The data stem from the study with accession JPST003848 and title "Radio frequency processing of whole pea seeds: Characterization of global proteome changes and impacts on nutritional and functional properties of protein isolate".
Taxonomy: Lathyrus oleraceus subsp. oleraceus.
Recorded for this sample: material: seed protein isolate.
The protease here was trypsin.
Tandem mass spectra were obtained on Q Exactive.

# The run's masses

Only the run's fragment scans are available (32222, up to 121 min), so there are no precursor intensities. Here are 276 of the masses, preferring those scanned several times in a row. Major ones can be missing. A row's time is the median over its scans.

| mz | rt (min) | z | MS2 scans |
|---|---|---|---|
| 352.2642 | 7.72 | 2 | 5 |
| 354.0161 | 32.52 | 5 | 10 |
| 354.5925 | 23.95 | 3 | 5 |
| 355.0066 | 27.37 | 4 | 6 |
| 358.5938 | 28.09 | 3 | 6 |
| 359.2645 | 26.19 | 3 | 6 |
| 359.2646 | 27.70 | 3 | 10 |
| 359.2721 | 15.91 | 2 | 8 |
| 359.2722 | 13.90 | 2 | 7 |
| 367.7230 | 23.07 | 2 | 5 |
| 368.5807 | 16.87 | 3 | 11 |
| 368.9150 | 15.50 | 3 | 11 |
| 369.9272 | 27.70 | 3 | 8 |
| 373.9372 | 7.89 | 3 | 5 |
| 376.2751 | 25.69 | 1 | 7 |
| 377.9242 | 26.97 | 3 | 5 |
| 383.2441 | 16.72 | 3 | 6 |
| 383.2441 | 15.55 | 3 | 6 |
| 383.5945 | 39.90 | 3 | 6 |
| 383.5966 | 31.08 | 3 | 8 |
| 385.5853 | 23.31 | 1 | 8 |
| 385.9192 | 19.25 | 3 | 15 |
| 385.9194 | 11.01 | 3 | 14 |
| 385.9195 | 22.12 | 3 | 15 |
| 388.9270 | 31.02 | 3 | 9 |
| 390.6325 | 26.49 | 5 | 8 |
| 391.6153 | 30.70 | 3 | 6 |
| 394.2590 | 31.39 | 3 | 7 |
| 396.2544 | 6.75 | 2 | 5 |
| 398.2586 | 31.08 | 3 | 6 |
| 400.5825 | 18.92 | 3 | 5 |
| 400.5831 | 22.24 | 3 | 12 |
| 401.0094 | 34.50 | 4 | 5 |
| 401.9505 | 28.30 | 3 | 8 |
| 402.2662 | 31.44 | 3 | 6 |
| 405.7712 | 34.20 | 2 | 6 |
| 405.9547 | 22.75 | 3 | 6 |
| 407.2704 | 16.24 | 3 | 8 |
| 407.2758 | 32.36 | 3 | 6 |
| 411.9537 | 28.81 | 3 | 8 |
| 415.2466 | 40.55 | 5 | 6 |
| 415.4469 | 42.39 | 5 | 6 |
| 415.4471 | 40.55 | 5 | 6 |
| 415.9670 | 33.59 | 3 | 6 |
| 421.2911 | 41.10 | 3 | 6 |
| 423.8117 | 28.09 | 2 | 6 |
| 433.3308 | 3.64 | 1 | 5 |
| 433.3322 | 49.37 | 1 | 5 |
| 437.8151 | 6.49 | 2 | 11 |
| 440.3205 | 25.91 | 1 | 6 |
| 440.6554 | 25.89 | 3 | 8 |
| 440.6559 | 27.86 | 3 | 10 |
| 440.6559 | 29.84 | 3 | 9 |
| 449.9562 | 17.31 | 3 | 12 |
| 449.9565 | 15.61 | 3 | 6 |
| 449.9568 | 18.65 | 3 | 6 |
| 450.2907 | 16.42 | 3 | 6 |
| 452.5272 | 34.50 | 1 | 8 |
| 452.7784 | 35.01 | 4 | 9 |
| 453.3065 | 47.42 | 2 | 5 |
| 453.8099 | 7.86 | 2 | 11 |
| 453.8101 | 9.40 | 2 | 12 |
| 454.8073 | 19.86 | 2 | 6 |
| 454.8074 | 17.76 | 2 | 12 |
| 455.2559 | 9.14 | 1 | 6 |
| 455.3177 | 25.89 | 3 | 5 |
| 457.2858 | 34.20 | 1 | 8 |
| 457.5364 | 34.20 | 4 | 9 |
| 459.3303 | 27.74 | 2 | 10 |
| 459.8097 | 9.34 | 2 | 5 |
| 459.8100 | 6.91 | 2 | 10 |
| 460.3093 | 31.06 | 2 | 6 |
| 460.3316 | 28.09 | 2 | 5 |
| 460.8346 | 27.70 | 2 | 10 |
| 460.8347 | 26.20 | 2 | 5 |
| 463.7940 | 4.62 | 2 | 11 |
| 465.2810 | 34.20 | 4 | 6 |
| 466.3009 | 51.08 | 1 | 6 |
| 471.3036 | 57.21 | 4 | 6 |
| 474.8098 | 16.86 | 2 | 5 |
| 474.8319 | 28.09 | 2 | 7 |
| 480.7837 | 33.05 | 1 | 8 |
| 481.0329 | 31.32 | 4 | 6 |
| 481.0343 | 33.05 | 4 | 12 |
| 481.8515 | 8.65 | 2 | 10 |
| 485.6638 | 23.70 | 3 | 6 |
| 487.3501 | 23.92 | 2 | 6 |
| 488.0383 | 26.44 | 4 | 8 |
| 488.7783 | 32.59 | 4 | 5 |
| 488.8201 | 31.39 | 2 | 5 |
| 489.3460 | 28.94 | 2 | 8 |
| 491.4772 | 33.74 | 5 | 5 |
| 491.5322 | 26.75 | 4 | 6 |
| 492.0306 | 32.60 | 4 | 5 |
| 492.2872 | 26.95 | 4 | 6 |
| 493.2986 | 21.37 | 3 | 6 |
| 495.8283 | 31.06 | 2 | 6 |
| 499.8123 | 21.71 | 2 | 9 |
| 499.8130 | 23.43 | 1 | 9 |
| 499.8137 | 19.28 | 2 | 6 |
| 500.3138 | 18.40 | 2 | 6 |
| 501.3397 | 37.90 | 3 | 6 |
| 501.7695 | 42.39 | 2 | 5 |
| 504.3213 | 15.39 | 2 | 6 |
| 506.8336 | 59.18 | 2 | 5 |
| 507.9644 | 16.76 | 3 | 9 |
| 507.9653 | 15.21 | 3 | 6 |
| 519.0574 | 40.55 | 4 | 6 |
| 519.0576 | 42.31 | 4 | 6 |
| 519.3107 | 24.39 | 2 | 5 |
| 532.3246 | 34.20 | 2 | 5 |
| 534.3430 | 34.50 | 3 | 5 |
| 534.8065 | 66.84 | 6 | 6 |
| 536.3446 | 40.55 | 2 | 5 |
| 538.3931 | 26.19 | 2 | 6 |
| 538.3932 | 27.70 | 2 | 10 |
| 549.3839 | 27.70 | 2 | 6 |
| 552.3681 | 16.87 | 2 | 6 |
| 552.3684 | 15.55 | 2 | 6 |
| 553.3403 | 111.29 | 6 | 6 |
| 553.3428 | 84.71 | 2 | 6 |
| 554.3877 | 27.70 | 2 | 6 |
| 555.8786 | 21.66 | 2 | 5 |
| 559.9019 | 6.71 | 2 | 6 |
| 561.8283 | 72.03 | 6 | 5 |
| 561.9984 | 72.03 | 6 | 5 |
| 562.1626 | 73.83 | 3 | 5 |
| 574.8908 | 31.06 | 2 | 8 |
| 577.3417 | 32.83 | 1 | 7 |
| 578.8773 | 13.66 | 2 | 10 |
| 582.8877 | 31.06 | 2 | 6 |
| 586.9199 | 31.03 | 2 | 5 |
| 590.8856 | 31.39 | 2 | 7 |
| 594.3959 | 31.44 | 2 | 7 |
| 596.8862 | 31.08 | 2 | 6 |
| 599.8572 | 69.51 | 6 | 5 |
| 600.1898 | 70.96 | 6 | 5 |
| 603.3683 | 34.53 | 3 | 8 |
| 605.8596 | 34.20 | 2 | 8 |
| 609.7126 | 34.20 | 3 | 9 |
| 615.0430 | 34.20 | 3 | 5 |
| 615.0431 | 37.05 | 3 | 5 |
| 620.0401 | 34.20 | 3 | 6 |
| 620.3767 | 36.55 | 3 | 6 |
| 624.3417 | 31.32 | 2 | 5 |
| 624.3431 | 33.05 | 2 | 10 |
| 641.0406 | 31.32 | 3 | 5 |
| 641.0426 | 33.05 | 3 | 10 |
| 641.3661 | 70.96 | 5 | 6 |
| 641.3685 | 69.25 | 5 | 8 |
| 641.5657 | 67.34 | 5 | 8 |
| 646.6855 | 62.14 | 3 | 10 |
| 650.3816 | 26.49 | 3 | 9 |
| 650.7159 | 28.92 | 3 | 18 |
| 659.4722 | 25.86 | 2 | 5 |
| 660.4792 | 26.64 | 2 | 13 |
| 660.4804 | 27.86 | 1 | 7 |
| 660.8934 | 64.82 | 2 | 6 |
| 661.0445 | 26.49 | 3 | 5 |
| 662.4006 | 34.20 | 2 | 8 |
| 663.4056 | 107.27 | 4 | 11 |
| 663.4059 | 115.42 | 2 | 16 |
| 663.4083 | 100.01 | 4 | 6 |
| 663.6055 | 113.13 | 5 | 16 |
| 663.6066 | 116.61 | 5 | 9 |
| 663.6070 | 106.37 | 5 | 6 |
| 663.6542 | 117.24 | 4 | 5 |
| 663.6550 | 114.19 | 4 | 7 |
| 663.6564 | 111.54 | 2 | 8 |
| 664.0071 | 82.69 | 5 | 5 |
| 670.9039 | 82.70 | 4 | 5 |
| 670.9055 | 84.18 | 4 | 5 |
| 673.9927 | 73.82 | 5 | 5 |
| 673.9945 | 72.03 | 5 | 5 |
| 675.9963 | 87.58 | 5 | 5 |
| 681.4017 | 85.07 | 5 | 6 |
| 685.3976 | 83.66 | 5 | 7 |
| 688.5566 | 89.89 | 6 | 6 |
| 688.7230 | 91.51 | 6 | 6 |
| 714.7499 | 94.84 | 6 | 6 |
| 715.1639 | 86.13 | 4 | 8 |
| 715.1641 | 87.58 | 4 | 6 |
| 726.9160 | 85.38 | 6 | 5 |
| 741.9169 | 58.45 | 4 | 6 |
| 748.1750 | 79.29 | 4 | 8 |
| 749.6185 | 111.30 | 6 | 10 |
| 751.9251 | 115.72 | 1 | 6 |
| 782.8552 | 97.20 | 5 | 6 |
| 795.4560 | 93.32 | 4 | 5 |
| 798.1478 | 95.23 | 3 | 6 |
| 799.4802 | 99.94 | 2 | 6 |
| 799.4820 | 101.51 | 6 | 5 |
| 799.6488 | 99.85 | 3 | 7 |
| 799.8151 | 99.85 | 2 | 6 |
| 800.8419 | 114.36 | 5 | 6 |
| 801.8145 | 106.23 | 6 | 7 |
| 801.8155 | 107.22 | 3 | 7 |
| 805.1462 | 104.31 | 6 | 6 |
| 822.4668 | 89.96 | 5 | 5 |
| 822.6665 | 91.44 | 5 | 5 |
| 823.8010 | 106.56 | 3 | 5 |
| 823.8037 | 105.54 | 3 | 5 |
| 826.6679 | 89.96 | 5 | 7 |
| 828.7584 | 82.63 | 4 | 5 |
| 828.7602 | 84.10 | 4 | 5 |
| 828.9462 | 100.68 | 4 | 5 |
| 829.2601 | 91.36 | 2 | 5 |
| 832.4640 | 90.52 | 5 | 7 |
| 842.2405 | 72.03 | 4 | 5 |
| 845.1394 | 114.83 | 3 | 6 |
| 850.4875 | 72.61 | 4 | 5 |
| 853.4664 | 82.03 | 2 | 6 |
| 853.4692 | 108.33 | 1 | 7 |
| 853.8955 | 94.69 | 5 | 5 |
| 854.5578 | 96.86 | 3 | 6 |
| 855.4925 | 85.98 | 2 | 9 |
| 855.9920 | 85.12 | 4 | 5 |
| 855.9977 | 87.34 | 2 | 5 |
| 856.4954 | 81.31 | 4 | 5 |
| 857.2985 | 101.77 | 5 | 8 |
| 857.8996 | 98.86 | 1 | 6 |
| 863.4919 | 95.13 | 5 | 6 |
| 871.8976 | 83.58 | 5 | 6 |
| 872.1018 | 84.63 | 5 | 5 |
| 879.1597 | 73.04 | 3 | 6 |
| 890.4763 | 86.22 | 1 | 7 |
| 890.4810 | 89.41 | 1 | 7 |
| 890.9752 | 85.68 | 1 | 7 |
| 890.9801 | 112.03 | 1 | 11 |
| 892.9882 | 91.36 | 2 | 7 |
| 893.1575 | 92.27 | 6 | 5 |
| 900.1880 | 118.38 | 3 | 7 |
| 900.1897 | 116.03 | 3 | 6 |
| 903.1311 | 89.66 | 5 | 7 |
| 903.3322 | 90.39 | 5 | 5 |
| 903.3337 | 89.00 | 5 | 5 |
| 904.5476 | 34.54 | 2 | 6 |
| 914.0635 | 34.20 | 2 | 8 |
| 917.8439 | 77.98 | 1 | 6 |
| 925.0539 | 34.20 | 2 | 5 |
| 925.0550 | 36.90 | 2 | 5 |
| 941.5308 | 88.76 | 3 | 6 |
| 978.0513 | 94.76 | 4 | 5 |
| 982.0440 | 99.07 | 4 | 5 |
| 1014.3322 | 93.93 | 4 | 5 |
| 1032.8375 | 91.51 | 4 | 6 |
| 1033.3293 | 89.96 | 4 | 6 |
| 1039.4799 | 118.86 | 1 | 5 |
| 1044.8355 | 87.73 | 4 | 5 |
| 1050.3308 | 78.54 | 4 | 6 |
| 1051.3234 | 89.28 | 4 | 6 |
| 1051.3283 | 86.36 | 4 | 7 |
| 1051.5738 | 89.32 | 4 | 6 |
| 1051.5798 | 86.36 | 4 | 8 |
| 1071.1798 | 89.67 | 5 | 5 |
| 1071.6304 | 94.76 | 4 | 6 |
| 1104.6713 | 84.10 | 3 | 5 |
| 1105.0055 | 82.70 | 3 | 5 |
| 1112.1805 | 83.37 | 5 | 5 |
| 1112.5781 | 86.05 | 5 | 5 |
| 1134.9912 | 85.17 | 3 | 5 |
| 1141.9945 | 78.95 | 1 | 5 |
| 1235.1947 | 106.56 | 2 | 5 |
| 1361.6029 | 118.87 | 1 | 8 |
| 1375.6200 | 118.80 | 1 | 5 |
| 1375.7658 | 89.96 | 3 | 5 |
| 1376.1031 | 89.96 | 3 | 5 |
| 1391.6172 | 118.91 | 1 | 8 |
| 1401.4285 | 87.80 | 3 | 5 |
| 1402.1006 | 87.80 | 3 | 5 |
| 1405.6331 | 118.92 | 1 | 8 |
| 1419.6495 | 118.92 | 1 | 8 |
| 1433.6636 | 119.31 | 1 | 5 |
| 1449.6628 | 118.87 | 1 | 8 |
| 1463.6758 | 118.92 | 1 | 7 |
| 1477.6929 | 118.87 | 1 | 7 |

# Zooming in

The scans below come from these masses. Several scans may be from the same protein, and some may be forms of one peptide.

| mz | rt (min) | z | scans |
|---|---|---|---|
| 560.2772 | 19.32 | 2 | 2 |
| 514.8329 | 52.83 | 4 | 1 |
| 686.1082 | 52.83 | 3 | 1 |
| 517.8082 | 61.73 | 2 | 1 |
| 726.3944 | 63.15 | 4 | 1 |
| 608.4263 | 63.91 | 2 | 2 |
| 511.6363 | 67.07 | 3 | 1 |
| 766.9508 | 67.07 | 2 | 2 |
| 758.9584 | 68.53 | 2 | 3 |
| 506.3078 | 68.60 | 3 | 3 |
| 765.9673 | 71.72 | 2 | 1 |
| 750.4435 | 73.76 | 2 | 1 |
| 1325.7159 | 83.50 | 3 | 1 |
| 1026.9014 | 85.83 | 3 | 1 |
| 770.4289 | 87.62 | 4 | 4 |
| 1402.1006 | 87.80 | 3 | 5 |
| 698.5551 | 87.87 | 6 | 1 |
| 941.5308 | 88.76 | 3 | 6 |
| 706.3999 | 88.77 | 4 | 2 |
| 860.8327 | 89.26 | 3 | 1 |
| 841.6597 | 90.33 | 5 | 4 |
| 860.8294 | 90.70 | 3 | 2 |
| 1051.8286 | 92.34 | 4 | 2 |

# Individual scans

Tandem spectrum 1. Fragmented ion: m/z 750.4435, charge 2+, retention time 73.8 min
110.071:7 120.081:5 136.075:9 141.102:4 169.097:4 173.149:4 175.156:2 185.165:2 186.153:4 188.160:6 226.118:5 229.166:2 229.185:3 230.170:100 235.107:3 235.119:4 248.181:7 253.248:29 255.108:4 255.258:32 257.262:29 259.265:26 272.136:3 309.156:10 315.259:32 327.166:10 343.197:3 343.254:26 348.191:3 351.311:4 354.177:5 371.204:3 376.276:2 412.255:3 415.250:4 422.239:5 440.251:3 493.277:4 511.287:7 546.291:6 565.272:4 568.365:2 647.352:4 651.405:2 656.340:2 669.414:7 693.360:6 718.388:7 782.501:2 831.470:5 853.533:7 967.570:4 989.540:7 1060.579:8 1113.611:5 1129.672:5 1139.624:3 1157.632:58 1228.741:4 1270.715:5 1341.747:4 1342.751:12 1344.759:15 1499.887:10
Interpretation: [TMT6plex]-LPAGTIAYLVN[Ammonia-loss]R
Confidence: 70%
From: Vicilin (P13918), if the peptide is right
Peaks accounted for: 136.08 imm(Y); 226.12 internal PAG; 230.17 whole tag; 255.11 y2-NH3; 272.14 y2; 315.26 a1; 327.17 internal PAGT; 343.20 internal AGTI; 343.25 b1; 348.19 internal IAY; 354.18 y3-NH3; 371.20 y3; 440.25 internal PAGTI; 511.29 internal PAGTIA; 568.37 b4; 647.35 y5; 651.41 b5-H2O; 669.41 b5; 718.39 y6; 782.50 b6; 831.47 y7; 853.53 b7; 989.54 y9; 1060.58 y10; 1129.67 b9; 1139.62 y11-H2O; 1157.63 y11; 1228.74 b10; 1499.89 prec

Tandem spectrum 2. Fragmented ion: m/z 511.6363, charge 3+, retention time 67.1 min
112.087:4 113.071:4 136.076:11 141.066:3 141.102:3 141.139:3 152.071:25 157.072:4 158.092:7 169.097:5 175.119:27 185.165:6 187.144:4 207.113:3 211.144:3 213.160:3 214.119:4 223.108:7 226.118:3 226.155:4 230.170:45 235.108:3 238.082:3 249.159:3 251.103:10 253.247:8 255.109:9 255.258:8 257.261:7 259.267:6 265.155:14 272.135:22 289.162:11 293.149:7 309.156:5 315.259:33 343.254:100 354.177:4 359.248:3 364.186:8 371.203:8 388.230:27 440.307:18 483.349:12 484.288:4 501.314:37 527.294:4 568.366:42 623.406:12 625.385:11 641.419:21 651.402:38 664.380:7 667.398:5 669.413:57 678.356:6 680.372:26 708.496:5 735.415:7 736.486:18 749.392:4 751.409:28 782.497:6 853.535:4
Interpretation: unidentified

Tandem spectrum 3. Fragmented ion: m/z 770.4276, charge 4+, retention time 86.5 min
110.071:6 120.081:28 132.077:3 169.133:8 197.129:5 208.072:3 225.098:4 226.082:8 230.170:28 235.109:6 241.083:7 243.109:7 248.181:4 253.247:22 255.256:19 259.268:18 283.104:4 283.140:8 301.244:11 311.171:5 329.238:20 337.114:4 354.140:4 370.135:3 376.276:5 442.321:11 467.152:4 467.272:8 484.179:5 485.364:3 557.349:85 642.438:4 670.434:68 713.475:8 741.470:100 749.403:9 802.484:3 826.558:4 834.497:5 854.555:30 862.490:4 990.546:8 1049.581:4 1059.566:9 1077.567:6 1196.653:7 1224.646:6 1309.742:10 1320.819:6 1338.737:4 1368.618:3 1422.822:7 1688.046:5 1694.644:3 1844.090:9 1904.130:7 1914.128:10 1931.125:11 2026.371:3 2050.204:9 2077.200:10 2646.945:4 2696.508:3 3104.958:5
Interpretation: [TMT6plex]-VLDLAIPVNRPGQIQSFLLSGNQNQQ
Confidence: 45%
Competing matches: [TMT6plex]-VLDLAIPVNRPGQLQSFLLSGNQNQQ (confidence 45%)
Mass alone cannot separate the I and L versions.
From: Vicilin (P13918)
Peaks accounted for, taking the likeliest candidate: 120.08 imm(F); 169.13 internal PV-CO; 197.13 internal PV; 230.17 whole tag; 235.11 internal SF; 243.11 internal NQ; 283.14 internal PGQ; 301.24 a1; 311.17 internal PVN; 329.24 b1; 442.32 b2; 467.27 internal PVNR; 557.35 b3; 642.44 a4; 670.43 b4; 713.48 a5; 741.47 b5; 826.56 a6; 854.56 b6; 1320.82 b10; 1844.09 b15; 1931.13 b16

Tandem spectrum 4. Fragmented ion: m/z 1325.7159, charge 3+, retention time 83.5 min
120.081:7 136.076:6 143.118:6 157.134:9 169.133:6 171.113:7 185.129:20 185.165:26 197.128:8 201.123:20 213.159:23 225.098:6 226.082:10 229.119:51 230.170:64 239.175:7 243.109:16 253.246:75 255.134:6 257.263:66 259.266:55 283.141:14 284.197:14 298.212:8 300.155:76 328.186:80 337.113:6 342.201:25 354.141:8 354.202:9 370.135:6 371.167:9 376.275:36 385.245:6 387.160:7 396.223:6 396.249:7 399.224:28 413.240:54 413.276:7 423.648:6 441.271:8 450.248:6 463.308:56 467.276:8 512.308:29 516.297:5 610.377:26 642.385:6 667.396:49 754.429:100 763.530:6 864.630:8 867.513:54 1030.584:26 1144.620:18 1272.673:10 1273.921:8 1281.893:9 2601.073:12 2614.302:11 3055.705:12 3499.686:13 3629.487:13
Interpretation: VLDLAIPVNRPGQLQSFLLSGNQNQQNYLSGFSK[TMT6plex]
Confidence: 90%
From: Vicilin (P13918)
Peaks accounted for: 120.08 imm(F); 136.08 imm(Y); 185.17 a2; 213.16 b2; 230.17 whole tag; 283.14 internal PGQ; 298.21 internal LAI; 300.16 internal DLA; 328.19 b3; 342.20 internal LDL; 371.17 internal QNQ; 376.28 y1; 387.16 internal SGNQ; 396.22 internal PGQL; 413.24 internal LDLA; 413.28 a4; 441.27 b4; 463.31 y2; 467.28 internal PVNR; 512.31 b5; 610.38 y3; 667.40 y4; 754.43 y5; 867.51 y6; 1030.58 y7; 1144.62 y8; 1272.67 y9

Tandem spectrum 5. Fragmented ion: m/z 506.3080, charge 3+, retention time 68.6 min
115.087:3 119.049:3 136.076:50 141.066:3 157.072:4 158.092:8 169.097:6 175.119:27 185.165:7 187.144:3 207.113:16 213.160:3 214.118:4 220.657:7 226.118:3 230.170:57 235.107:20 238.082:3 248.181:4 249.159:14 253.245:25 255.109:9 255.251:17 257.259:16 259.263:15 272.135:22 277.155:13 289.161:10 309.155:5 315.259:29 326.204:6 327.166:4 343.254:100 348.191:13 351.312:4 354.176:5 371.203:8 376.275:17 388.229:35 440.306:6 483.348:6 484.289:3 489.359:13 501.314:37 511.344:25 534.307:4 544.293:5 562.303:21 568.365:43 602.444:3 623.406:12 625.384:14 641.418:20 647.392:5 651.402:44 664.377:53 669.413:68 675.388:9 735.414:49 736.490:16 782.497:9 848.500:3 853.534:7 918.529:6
Interpretation: [TMT6plex]-LPAGTIAYLVNR
Confidence: 99%
From: Vicilin (P13918)
Peaks accounted for: 136.08 imm(Y); 158.09 y1-NH3; 169.10 internal PA; 175.12 y1; 185.17 internal LV-CO; 207.11 internal AY-CO; 213.16 internal LV; 214.12 internal VN; 226.12 internal PAG; 230.17 whole tag; 235.11 internal AY; 249.16 internal YL-CO; 272.14 y2-NH3; 277.16 internal YL; 289.16 y2; 315.26 a1; 327.17 internal PAGT; 343.25 b1; 348.19 internal IAY; 371.20 y3-NH3; 388.23 y3; 440.31 b2; 483.35 a3; 484.29 y4-NH3; 501.31 y4; 511.34 b3; 568.37 b4; 641.42 a5; 651.40 b5-H2O; 664.38 y5; 669.41 b5; 735.41 y6; 782.50 b6; 848.50 y7; 853.53 b7

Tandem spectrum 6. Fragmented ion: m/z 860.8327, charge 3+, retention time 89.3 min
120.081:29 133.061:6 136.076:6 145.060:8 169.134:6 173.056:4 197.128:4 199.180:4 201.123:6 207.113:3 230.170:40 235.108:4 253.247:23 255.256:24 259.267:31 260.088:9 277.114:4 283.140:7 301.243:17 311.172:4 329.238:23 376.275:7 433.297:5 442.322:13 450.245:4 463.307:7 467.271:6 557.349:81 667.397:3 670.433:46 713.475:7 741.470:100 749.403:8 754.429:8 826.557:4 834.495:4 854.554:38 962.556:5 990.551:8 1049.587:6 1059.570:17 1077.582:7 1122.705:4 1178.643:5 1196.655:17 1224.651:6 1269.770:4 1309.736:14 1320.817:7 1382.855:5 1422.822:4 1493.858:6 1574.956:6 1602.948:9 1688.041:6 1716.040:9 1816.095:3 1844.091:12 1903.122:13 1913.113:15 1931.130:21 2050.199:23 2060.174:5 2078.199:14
Interpretation: [TMT6plex]-VLDLAIPVNRPGQLQSFLLSGN
Confidence: 50%
Competing matches: [TMT6plex]-VLDLAIPVNRPGQIQSFLLSGN (confidence 50%)
Mass alone cannot separate the I and L versions.
From: Vicilin (P13918)
Peaks accounted for, taking the likeliest candidate: 120.08 imm(F); 133.06 y1; 145.06 internal SG; 169.13 internal PV-CO; 173.06 y2-NH3; 197.13 internal PV; 201.12 internal LS; 207.11 internal SF-CO; 230.17 whole tag; 235.11 internal SF; 260.09 y3-NH3; 277.11 y3; 283.14 internal PGQ; 301.24 a1; 311.17 internal PVN; 329.24 b1; 442.32 b2; 467.27 internal PVNR; 557.35 b3; 670.43 b4; 713.48 a5; 741.47 b5; 826.56 a6; 854.55 b6; 1320.82 b10; 1574.96 a13; 1602.95 b13; 1688.04 a14; 1716.04 b14; 1816.10 a15; 1844.09 b15; 1903.12 a16; 1913.11 b16-H2O; 1931.13 b16; 2050.20 a17; 2060.17 b17-H2O; 2078.20 b17

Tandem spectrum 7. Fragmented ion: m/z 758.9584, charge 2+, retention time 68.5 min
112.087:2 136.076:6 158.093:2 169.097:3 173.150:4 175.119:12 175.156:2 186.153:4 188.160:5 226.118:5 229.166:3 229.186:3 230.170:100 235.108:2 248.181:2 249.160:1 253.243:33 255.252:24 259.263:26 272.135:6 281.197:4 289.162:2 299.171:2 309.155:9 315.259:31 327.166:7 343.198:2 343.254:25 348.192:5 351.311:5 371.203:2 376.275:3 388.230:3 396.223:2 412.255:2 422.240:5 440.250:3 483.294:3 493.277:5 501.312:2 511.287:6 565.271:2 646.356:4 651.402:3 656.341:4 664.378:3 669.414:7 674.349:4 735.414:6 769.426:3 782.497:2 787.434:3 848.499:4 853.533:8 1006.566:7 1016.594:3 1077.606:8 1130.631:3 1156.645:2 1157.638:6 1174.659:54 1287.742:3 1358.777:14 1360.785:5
Same neutral mass as scan 5, at another charge and at about the same time. The peaks in common include that scan's b7, y1, y2, y3, y4, y5, y6 and y7.
Interpretation: [TMT6plex]-LPAGTIAYLVNR
Confidence: 99%
From: Vicilin (P13918)
Peaks accounted for: 112.09 imm(R-NH3); 136.08 imm(Y); 158.09 y1-NH3; 175.12 y1; 226.12 internal PAG; 230.17 whole tag; 272.14 y2-NH3; 289.16 y2; 315.26 a1; 327.17 internal PAGT; 343.20 internal AGTI; 343.25 b1; 348.19 internal IAY; 371.20 y3-NH3; 388.23 y3; 440.25 internal PAGTI; 501.31 y4; 511.29 internal PAGTIA; 651.40 b5-H2O; 664.38 y5; 669.41 b5; 735.41 y6; 782.50 b6; 848.50 y7; 853.53 b7; 1006.57 y9; 1016.59 b8; 1077.61 y10; 1156.65 y11-H2O; 1157.64 y11-NH3; 1174.66 y11

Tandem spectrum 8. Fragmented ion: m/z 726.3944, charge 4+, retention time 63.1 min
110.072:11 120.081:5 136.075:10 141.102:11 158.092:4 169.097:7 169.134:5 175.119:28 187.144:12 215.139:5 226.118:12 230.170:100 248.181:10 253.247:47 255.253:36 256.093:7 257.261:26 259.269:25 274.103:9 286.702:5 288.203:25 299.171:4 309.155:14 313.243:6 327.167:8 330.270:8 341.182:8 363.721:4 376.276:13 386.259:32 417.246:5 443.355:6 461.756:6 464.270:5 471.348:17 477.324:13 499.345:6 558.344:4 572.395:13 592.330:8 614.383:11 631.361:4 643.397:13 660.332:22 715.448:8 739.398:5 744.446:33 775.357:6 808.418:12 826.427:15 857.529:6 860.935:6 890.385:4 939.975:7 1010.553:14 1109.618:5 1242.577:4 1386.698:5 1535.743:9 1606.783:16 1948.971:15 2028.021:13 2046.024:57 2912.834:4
Interpretation: GDTIK[TMT6plex]LPAGTIAYLVNRDDNEELR
Confidence: 99%
From: Vicilin (P13918)
Peaks accounted for: 136.08 imm(Y); 158.09 y1-NH3; 175.12 y1; 226.12 internal PAG; 230.17 whole tag; 256.09 b3-H2O; 274.10 b3; 288.20 y2; 327.17 internal PAGT; 363.72 b5-H2O 2+; 417.25 y3; 572.40 internal TIK[TMT6plex]; 660.33 y5; 744.45 b5; 775.36 y6; 857.53 b6; 890.39 y7; 1242.58 y10-NH3; 1535.74 y12; 1606.78 y13; 1948.97 y17; 2028.02 y18-H2O; 2046.02 y18

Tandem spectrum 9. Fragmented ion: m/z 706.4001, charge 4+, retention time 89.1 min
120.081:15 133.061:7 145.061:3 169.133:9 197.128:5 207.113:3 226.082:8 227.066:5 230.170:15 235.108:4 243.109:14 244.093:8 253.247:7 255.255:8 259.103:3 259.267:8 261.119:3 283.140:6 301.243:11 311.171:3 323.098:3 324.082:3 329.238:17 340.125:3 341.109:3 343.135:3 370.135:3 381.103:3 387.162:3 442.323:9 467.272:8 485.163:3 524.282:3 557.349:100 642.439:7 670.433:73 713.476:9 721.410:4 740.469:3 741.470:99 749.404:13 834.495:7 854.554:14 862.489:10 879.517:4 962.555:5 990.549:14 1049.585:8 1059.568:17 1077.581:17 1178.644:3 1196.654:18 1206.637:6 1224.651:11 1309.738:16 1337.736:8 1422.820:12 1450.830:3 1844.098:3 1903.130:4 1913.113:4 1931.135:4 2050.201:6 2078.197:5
Interpretation: [TMT6plex]-VLDLAIPVNRPGQIQSFLLSGNQN
Confidence: 45%
Competing matches: [TMT6plex]-VLDLAIPVNRPGQLQSFLLSGNQN (confidence 45%)
Mass alone cannot separate the I and L versions.
From: Vicilin (P13918)
Peaks accounted for, taking the likeliest candidate: 120.08 imm(F); 133.06 y1; 145.06 internal SG; 169.13 internal PV-CO; 197.13 internal PV; 207.11 internal SF-CO; 230.17 whole tag; 235.11 internal SF; 243.11 y2-H2O; 244.09 y2-NH3; 259.10 internal SGN; 261.12 y2; 283.14 internal PGQ; 301.24 a1; 311.17 internal PVN; 329.24 b1; 387.16 internal SGNQ; 442.32 b2; 467.27 internal PVNR; 524.28 internal PGQIQ; 557.35 b3; 642.44 a4; 670.43 b4; 713.48 a5; 741.47 b5; 854.55 b6; 1844.10 b15; 1903.13 a16; 1913.11 b16-H2O; 1931.14 b16; 2050.20 a17; 2078.20 b17

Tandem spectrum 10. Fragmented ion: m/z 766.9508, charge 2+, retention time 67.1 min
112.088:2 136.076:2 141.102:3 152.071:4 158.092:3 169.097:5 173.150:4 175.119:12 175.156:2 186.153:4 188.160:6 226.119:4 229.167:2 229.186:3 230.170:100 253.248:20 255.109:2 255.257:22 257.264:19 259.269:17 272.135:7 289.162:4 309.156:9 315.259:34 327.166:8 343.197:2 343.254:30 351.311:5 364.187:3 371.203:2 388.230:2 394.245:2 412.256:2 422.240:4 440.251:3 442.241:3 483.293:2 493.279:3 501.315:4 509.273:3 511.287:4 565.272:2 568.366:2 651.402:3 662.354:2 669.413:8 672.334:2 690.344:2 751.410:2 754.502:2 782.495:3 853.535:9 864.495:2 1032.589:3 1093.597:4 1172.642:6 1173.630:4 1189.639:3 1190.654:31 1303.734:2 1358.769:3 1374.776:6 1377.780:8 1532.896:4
Interpretation: unknown

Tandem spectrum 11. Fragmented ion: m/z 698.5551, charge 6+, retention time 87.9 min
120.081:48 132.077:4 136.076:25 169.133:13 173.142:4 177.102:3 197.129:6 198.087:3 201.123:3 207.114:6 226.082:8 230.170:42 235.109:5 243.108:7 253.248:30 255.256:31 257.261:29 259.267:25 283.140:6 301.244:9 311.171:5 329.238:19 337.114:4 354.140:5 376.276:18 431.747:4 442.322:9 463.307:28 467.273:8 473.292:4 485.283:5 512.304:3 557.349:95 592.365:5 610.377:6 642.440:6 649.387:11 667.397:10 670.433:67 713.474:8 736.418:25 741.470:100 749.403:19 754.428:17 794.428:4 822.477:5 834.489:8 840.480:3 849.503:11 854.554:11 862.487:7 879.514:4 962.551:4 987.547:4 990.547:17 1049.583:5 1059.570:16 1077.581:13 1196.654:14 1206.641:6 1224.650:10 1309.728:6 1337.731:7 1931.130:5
Interpretation: [TMT6plex]-VLDLAIPVNRPGQLQSFLLSGNQNQQNYLS[Dehydrated]GFSK[TMT6plex]
Confidence: 25%
Competing matches: [TMT6plex]-VLDLAIPVNRPGQLQSFLLS[Dehydrated]GNQNQQNYLSGFSK[TMT6plex] (confidence 10%)
The doubt is over which residue is modified.
From: Vicilin (P13918), if the peptide is right
Peaks accounted for, taking the likeliest candidate: 120.08 imm(F); 136.08 imm(Y); 169.13 internal PV-CO; 197.13 internal PV; 201.12 internal LS; 207.11 internal SF-CO; 230.17 whole tag; 235.11 internal SF; 243.11 internal NQ; 283.14 internal PGQ; 301.24 a1; 311.17 internal PVN; 329.24 b1; 376.28 y1; 442.32 b2; 463.31 y2; 467.27 internal PVNR; 557.35 b3; 592.37 y3-H2O; 610.38 y3; 642.44 a4; 649.39 y4-H2O; 667.40 y4; 670.43 b4; 713.47 a5; 736.42 y5; 741.47 b5; 849.50 y6; 854.55 b6; 1931.13 b16

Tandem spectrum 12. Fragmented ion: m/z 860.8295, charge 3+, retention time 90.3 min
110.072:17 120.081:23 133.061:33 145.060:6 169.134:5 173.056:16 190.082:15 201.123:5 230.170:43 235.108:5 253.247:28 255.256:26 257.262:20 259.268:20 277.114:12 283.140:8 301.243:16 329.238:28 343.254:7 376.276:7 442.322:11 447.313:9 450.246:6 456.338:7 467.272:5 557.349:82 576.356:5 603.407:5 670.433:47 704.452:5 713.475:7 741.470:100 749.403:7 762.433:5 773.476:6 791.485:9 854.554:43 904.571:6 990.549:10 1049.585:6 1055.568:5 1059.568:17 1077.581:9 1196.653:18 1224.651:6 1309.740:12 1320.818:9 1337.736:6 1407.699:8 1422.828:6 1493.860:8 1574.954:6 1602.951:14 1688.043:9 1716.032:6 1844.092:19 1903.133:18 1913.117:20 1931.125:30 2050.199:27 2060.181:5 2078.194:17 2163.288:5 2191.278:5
Interpretation: [TMT6plex]-VLDLAIPVNRPGQLQSFLLSGN
Confidence: 50%
Competing matches: [TMT6plex]-VLDLAIPVNRPGQIQSFLLSGN (confidence 50%)
Mass alone cannot separate the I and L versions.
From: Vicilin (P13918)
Peaks accounted for, taking the likeliest candidate: 120.08 imm(F); 133.06 y1; 145.06 internal SG; 173.06 y2-NH3; 190.08 y2; 201.12 internal LS; 230.17 whole tag; 235.11 internal SF; 277.11 y3; 283.14 internal PGQ; 301.24 a1; 329.24 b1; 442.32 b2; 467.27 internal PVNR; 557.35 b3; 670.43 b4; 713.48 a5; 741.47 b5; 854.55 b6; 1320.82 b10; 1574.95 a13; 1602.95 b13; 1688.04 a14; 1716.03 b14; 1844.09 b15; 1903.13 a16; 1913.12 b16-H2O; 1931.13 b16; 2050.20 a17; 2060.18 b17-H2O; 2078.19 b17; 2163.29 a18; 2191.28 b18

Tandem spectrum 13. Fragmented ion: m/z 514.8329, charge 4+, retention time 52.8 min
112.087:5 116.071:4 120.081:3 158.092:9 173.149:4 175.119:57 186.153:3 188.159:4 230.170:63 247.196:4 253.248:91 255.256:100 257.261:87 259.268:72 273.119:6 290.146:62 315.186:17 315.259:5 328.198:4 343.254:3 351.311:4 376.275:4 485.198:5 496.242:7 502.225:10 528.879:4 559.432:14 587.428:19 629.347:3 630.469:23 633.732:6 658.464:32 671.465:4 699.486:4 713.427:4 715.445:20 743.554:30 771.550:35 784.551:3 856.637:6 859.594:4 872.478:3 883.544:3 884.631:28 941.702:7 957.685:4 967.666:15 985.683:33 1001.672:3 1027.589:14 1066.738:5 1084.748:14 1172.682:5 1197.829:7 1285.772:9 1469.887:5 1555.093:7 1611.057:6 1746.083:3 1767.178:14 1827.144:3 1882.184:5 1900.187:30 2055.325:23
Interpretation: [TMT6plex]-K[TMT6plex]AILTVLK[TMT6plex]PDDR
Confidence: 99%
From: Vicilin (P13918)
Peaks accounted for: 112.09 imm(R-NH3); 158.09 y1-NH3; 175.12 y1; 230.17 whole tag; 273.12 y2-NH3; 290.15 y2; 485.20 y4-NH3; 502.23 y4; 559.43 a1; 587.43 b1; 630.47 a2; 658.46 b2; 671.47 internal TVLK[TMT6plex]; 743.55 a3; 771.55 b3; 856.64 a4; 884.63 b4; 957.69 a5; 967.67 b5-H2O; 985.68 b5; 1066.74 b6-H2O; 1084.75 b6; 1172.68 y8; 1197.83 b7; 1285.77 y9; 1469.89 y11; 1555.09 b8; 1767.18 b10; 1882.18 b11

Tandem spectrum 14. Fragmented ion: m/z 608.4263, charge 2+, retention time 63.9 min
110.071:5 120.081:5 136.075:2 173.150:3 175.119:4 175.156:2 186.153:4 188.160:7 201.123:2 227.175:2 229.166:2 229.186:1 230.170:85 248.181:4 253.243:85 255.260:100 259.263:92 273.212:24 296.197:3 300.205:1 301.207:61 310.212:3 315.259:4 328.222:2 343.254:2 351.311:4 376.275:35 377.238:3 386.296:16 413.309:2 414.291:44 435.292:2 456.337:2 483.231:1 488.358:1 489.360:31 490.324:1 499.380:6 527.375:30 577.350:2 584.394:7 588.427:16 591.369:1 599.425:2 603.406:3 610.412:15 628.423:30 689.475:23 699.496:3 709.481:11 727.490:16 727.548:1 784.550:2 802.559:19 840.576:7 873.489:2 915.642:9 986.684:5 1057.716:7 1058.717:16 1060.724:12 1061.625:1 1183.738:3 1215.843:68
Interpretation: [TMT6plex]-AILTVLK[TMT6plex]
Confidence: 99%
From: Vicilin (P13918)
Peaks accounted for: 201.12 internal TV; 227.18 internal IL; 230.17 whole tag; 273.21 a1; 301.21 b1; 310.21 internal ILT-H2O; 328.22 internal ILT; 376.28 y1; 386.30 a2; 414.29 b2; 489.36 y2; 499.38 a3; 527.38 b3; 588.43 y3; 599.43 prec-H2O 2+; 610.41 b4-H2O; 628.42 b4; 689.48 y4; 699.50 a5; 709.48 b5-H2O; 727.49 b5; 784.55 y5-H2O; 802.56 y5; 840.58 b6; 915.64 y6; 1215.84 prec

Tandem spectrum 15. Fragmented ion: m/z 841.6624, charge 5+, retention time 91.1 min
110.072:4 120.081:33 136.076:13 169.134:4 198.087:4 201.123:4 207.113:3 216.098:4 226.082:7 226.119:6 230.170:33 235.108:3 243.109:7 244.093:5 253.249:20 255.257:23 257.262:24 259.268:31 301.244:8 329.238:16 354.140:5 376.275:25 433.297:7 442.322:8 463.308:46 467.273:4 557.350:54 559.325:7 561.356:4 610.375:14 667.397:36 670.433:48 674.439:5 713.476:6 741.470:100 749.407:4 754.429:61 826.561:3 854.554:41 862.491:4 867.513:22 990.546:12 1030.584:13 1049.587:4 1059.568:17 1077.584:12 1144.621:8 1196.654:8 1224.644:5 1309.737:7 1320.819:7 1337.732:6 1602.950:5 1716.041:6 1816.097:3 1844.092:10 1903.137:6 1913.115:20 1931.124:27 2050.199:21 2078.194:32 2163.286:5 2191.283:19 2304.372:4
Against scan 4, the neutral mass is about 229.15 Da heavier. Recurring here: scan 4's y1, y2, y3, y4, y5, y6, y7 and y8. Shifted by that mass: scan 4's b3 to 557.35, b4 to 670.43, b5 to 741.47.
Interpretation: [TMT6plex]-VLDLAIPVNRPGQLQSFLLSGNQNQQNYLSGFSK[TMT6plex]
Confidence: 99%
From: Vicilin (P13918)
Peaks accounted for: 120.08 imm(F); 136.08 imm(Y); 198.09 internal QS-H2O; 201.12 internal LS; 207.11 internal SF-CO; 216.10 internal QS; 230.17 whole tag; 235.11 internal SF; 243.11 internal NQ; 301.24 a1; 329.24 b1; 376.28 y1; 442.32 b2; 463.31 y2; 467.27 internal PVNR; 557.35 b3; 610.38 y3; 667.40 y4; 670.43 b4; 713.48 a5; 741.47 b5; 754.43 y5; 826.56 a6; 854.55 b6; 867.51 y6; 1030.58 y7; 1144.62 y8; 1320.82 b10; 1602.95 b13; 1716.04 b14; 1816.10 a15; 1844.09 b15; 1903.14 a16; 1913.12 b16-H2O; 1931.12 b16; 2050.20 a17; 2078.19 b17; 2163.29 a18; 2191.28 b18; 2304.37 b19

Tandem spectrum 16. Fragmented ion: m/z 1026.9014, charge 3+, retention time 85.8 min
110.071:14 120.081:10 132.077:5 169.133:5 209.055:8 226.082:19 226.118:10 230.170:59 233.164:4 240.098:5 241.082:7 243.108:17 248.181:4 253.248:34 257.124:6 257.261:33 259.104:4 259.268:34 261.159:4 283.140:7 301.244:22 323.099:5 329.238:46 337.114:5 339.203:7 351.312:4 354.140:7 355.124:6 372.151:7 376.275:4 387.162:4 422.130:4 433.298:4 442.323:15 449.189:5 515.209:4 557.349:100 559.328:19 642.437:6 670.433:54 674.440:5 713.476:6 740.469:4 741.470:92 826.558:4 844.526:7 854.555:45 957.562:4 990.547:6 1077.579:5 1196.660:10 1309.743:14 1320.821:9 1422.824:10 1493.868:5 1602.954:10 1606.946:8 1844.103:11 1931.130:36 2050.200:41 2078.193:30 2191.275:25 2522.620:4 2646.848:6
Interpretation: [TMT6plex]-VLDLAIPVNRPGQIQSFLLSGNQNQQ
Confidence: 45%
Competing matches: [TMT6plex]-VLDLAIPVNRPGQLQSFLLSGNQNQQ (confidence 45%)
Mass alone cannot separate the I and L versions.
From: Vicilin (P13918)
Peaks accounted for, taking the likeliest candidate: 120.08 imm(F); 230.17 whole tag; 233.16 internal FL-CO; 243.11 internal NQ; 257.12 y2-H2O; 259.10 internal SGN; 261.16 internal FL; 283.14 internal PGQ; 301.24 a1; 329.24 b1; 372.15 y3-NH3; 387.16 internal SGNQ; 442.32 b2; 557.35 b3; 642.44 a4; 670.43 b4; 713.48 a5; 741.47 b5; 826.56 a6; 854.56 b6; 957.56 b16-NH3 2+; 1320.82 b10; 1602.95 b13; 1844.10 b15; 1931.13 b16; 2050.20 a17; 2078.19 b17; 2191.28 b18

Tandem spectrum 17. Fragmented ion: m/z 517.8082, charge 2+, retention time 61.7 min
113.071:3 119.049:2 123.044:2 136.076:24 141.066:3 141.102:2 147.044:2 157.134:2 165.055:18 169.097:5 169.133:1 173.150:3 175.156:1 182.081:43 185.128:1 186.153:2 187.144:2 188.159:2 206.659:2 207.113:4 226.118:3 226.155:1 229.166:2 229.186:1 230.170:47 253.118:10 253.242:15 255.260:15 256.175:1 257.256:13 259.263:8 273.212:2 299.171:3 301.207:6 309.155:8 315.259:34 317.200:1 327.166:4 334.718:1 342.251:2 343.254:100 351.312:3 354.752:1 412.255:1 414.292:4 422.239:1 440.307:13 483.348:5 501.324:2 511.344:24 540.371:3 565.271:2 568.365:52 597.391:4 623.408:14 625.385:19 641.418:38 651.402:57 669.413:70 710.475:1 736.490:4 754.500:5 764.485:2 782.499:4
Relative to scan 5, the neutral mass is about 482.30 Da lighter. Recurring here: that scan's b1, b2, b3, b4, b5 and b6. Shifted by that mass: that scan's y5 to 182.08 (y1 here), y6 to 253.12 (y2 here).
Interpretation: [TMT6plex]-LPAGTIAY
Confidence: 99%
From: Vicilin (P13918)
Peaks accounted for: 136.08 imm(Y); 141.10 internal PA-CO; 157.13 internal IA-CO; 169.10 internal PA; 182.08 y1; 185.13 internal IA; 226.12 internal PAG; 230.17 whole tag; 253.12 y2; 315.26 a1; 327.17 internal PAGT; 343.25 b1; 440.31 b2; 483.35 a3; 511.34 b3; 540.37 a4; 568.37 b4; 641.42 a5; 651.40 b5-H2O; 669.41 b5; 754.50 a6; 764.49 b6-H2O; 782.50 b6

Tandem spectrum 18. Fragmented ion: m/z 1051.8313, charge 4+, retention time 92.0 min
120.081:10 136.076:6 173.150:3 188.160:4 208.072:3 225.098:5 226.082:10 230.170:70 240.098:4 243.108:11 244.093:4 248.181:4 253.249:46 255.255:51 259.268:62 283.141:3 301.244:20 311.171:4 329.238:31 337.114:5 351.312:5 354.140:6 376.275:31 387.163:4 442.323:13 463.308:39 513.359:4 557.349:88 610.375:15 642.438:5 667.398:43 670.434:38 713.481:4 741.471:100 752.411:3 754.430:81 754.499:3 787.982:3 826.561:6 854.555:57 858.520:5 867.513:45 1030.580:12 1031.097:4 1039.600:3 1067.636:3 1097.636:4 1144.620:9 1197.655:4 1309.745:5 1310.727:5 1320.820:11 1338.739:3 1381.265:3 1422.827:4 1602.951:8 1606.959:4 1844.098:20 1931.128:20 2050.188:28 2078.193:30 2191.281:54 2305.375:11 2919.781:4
The same neutral mass as scan 15, at another charge. Shared peaks include scan 15's y1, y2, y3, y4, y5, y6, y7 and y8.
Interpretation: [TMT6plex]-VLDLAIPVNRPGQLQSFLLSGNQNQQNYLSGFSK[TMT6plex]
Confidence: 99%
From: Vicilin (P13918)
Peaks accounted for: 120.08 imm(F); 136.08 imm(Y); 230.17 whole tag; 243.11 internal NQ; 283.14 internal PGQ; 301.24 a1; 311.17 internal PVN; 329.24 b1; 376.28 y1; 387.16 internal SGNQ; 442.32 b2; 463.31 y2; 557.35 b3; 610.38 y3; 642.44 a4; 667.40 y4; 670.43 b4; 713.48 a5; 741.47 b5; 754.43 y5; 826.56 a6; 854.56 b6; 858.52 b14 2+; 867.51 y6; 1030.58 y7; 1031.10 b17-NH3 2+; 1039.60 b17 2+; 1144.62 y8; 1320.82 b10; 1602.95 b13; 1844.10 b15; 1931.13 b16; 2050.19 a17; 2078.19 b17; 2191.28 b18

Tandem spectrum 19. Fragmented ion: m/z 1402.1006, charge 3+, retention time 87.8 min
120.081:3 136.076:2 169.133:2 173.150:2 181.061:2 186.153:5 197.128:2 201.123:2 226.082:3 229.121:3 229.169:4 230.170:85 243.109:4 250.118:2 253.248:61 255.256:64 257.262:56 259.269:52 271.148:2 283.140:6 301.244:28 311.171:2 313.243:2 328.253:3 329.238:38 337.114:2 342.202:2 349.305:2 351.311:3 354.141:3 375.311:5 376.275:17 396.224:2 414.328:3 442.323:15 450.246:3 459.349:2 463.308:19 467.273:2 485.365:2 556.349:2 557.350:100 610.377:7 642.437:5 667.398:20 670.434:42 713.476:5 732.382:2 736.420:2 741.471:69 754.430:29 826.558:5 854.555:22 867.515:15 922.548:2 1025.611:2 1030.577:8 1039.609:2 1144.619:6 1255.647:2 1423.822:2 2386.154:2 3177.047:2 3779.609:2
Same neutral mass as scan 15, in a different charge state, but 3 min earlier. Recurring here: that scan's y1, y2, y3, y4, y5, y6, y7 and y8.
Interpretation: [TMT6plex]-VLDLAIPVNRPGQLQSFLLSGNQNQQNYLSGFSK[TMT6plex]
Confidence: 90%
From: Vicilin (P13918)
Peaks accounted for: 120.08 imm(F); 136.08 imm(Y); 169.13 internal PV-CO; 197.13 internal PV; 201.12 internal LS; 230.17 whole tag; 243.11 internal NQ; 283.14 internal PGQ; 301.24 a1; 311.17 internal PVN; 329.24 b1; 342.20 internal LDL; 376.28 y1; 396.22 internal PGQL; 414.33 a2; 442.32 b2; 463.31 y2; 467.27 internal PVNR; 557.35 b3; 610.38 y3; 642.44 a4; 667.40 y4; 670.43 b4; 713.48 a5; 736.42 y5-H2O; 741.47 b5; 754.43 y5; 826.56 a6; 854.56 b6; 867.52 y6; 922.55 b15 2+; 1030.58 y7; 1039.61 b17 2+; 1144.62 y8; 1255.65 y9-NH3

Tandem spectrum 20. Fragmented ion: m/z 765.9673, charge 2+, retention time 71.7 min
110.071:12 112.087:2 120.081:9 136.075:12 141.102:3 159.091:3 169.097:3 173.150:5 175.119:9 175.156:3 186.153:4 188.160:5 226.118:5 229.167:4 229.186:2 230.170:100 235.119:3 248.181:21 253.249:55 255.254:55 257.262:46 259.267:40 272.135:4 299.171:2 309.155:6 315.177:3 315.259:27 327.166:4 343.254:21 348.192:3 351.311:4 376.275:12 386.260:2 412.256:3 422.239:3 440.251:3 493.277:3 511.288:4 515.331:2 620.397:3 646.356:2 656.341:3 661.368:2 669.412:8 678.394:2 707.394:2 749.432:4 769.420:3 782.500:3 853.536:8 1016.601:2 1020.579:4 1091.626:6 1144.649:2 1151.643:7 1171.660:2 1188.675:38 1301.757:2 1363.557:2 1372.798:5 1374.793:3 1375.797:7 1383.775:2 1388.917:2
Interpretation: not identified

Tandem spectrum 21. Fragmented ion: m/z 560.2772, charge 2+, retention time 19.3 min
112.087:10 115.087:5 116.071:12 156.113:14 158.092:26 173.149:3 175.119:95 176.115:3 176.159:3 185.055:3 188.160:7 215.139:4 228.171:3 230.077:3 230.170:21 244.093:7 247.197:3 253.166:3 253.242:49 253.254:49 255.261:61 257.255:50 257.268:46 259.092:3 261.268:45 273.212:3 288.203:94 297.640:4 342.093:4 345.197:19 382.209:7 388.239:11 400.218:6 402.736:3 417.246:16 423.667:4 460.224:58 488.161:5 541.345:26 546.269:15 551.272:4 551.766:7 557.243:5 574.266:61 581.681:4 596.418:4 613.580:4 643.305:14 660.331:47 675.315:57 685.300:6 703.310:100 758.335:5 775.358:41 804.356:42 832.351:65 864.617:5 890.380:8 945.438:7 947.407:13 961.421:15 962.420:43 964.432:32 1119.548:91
Relative to scan 8, this peptide measures about 1783.01 Da lighter. Recurring here: that scan's y1, y2, y3, y5 and y6.
Interpretation: [TMT6plex]-DDNEELR
Confidence: 99%
From: Vicilin (P13918)
Peaks accounted for: 112.09 imm(R-NH3); 158.09 y1-NH3; 175.12 y1; 230.08 internal DN; 230.17 whole tag; 244.09 internal NE; 259.09 internal EE; 288.20 y2; 345.20 b1; 400.22 y3-NH3; 417.25 y3; 460.22 b2; 488.16 internal DNEE; 546.27 a3; 551.27 prec-H2O 2+; 551.77 prec-NH3 2+; 557.24 b3-NH3; 574.27 b3; 643.31 y5-NH3; 660.33 y5; 675.32 a4; 685.30 b4-H2O; 703.31 b4; 758.34 y6-NH3; 775.36 y6; 804.36 a5; 832.35 b5; 945.44 b6; 1119.55 prec

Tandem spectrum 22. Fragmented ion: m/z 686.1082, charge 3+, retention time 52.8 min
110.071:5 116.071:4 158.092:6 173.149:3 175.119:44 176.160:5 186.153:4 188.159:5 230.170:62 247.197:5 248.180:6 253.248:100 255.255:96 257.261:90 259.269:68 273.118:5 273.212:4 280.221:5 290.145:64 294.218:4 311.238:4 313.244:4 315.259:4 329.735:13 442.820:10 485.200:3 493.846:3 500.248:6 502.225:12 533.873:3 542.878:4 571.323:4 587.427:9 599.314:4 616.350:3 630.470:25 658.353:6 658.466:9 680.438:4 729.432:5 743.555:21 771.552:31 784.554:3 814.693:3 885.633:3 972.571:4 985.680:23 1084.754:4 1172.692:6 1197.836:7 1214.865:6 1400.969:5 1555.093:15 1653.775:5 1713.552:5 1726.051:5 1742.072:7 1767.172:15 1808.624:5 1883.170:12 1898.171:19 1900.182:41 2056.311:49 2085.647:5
Same neutral mass as scan 13, in a different charge state and at about the same time. Recurring here: that scan's b6, b7, b8, b10, y1, y2, y4 and y8.
Interpretation: [TMT6plex]-K[TMT6plex]AILTVLK[TMT6plex]PDDR
Confidence: 99%
From: Vicilin (P13918)
Peaks accounted for: 158.09 y1-NH3; 175.12 y1; 230.17 whole tag; 273.12 y2-NH3; 290.15 y2; 294.22 b1 2+; 329.74 b2 2+; 442.82 b4 2+; 485.20 y4-NH3; 502.23 y4; 533.87 b6-H2O 2+; 542.88 b6 2+; 587.43 b1; 630.47 a2; 658.47 b2; 680.44 prec-NH3 3+; 743.56 a3; 771.55 b3; 972.57 y6; 985.68 b5; 1084.75 b6; 1172.69 y8; 1197.84 b7; 1555.09 b8; 1767.17 b10; 2056.31 prec

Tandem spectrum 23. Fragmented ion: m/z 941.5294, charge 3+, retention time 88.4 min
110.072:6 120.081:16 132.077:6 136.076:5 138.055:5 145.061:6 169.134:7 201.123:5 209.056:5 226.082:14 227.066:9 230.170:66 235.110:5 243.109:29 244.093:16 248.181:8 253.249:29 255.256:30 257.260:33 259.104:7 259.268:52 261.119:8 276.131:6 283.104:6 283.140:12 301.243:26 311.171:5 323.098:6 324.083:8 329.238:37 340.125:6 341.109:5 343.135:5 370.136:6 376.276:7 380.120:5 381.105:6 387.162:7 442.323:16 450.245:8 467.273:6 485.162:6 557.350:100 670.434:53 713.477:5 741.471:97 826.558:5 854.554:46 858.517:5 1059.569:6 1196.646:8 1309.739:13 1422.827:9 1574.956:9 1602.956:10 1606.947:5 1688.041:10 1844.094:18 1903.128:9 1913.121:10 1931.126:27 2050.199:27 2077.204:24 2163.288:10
Interpretation: [TMT6plex]-VLDLAIPVNRPGQIQSFLLSGNQN
Confidence: 45%
Competing matches: [TMT6plex]-VLDLAIPVNRPGQLQSFLLSGNQN (confidence 45%)
Mass alone cannot separate the I and L versions.
From: Vicilin (P13918)
Peaks accounted for, taking the likeliest candidate: 120.08 imm(F); 145.06 internal SG; 201.12 internal LS; 230.17 whole tag; 235.11 internal SF; 243.11 y2-H2O; 244.09 y2-NH3; 259.10 internal SGN; 261.12 y2; 283.14 internal PGQ; 301.24 a1; 311.17 internal PVN; 329.24 b1; 387.16 internal SGNQ; 442.32 b2; 467.27 internal PVNR; 557.35 b3; 670.43 b4; 713.48 a5; 741.47 b5; 826.56 a6; 854.55 b6; 858.52 b14 2+; 1574.96 a13; 1602.96 b13; 1844.09 b15; 1903.13 a16; 1913.12 b16-H2O; 1931.13 b16

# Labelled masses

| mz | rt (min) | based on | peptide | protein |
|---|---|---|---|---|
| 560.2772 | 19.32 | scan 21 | [TMT6plex]-DDNEELR | Vicilin (P13918) |
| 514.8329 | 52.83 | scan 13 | [TMT6plex]-K[TMT6plex]AILTVLK[TMT6plex]PDDR | Vicilin (P13918) |
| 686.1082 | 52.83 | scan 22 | [TMT6plex]-K[TMT6plex]AILTVLK[TMT6plex]PDDR | Vicilin (P13918) |
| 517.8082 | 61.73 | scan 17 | [TMT6plex]-LPAGTIAY | Vicilin (P13918) |
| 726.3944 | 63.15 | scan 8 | GDTIK[TMT6plex]LPAGTIAYLVNRDDNEELR | Vicilin (P13918) |
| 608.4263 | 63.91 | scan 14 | [TMT6plex]-AILTVLK[TMT6plex] | Vicilin (P13918) |
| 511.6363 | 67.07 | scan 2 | unknown | - |
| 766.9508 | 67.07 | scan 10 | unknown | - |
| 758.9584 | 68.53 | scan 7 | [TMT6plex]-LPAGTIAYLVNR | Vicilin (P13918) |
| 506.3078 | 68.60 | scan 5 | [TMT6plex]-LPAGTIAYLVNR | Vicilin (P13918) |
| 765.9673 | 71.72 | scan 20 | unknown | - |
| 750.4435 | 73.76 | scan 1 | [TMT6plex]-LPAGTIAYLVN[Ammonia-loss]R (uncertain) | Vicilin (P13918), if the peptide is right |
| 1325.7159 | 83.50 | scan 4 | VLDLAIPVNRPGQLQSFLLSGNQNQQNYLSGFSK[TMT6plex] | Vicilin (P13918) |
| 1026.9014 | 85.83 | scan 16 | [TMT6plex]-VLDLAIPVNRPGQIQSFLLSGNQNQQ (I or L uncertain) | Vicilin (P13918) |
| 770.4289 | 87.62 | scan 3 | [TMT6plex]-VLDLAIPVNRPGQIQSFLLSGNQNQQ (I or L uncertain) | Vicilin (P13918) |
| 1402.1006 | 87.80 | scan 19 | [TMT6plex]-VLDLAIPVNRPGQLQSFLLSGNQNQQNYLSGFSK[TMT6plex] | Vicilin (P13918) |
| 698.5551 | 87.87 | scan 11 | [TMT6plex]-VLDLAIPVNRPGQLQSFLLSGNQNQQNYLS[Dehydrated]GFSK[TMT6plex] (only a guess) | Vicilin (P13918), if the peptide is right |
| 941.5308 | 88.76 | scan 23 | [TMT6plex]-VLDLAIPVNRPGQIQSFLLSGNQN (I or L uncertain) | Vicilin (P13918) |
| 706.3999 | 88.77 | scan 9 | [TMT6plex]-VLDLAIPVNRPGQIQSFLLSGNQN (I or L uncertain) | Vicilin (P13918) |
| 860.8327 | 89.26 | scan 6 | [TMT6plex]-VLDLAIPVNRPGQLQSFLLSGN (I or L uncertain) | Vicilin (P13918) |
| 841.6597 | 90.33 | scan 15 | [TMT6plex]-VLDLAIPVNRPGQLQSFLLSGNQNQQNYLSGFSK[TMT6plex] | Vicilin (P13918) |
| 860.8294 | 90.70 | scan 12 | [TMT6plex]-VLDLAIPVNRPGQLQSFLLSGN (I or L uncertain) | Vicilin (P13918) |
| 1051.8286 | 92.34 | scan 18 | [TMT6plex]-VLDLAIPVNRPGQLQSFLLSGNQNQQNYLSGFSK[TMT6plex] | Vicilin (P13918) |

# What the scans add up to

- Scans 3, 4, 5, 6, 7, 8, 9, 12, 13, 14, 15, 16, 17, 18, 19, 21, 22 and 23: 10 peptides of Vicilin (P13918). These scans cover residues 103-114 and 122-179 of its 459 residues. Scans 1 and 11 may belong here too.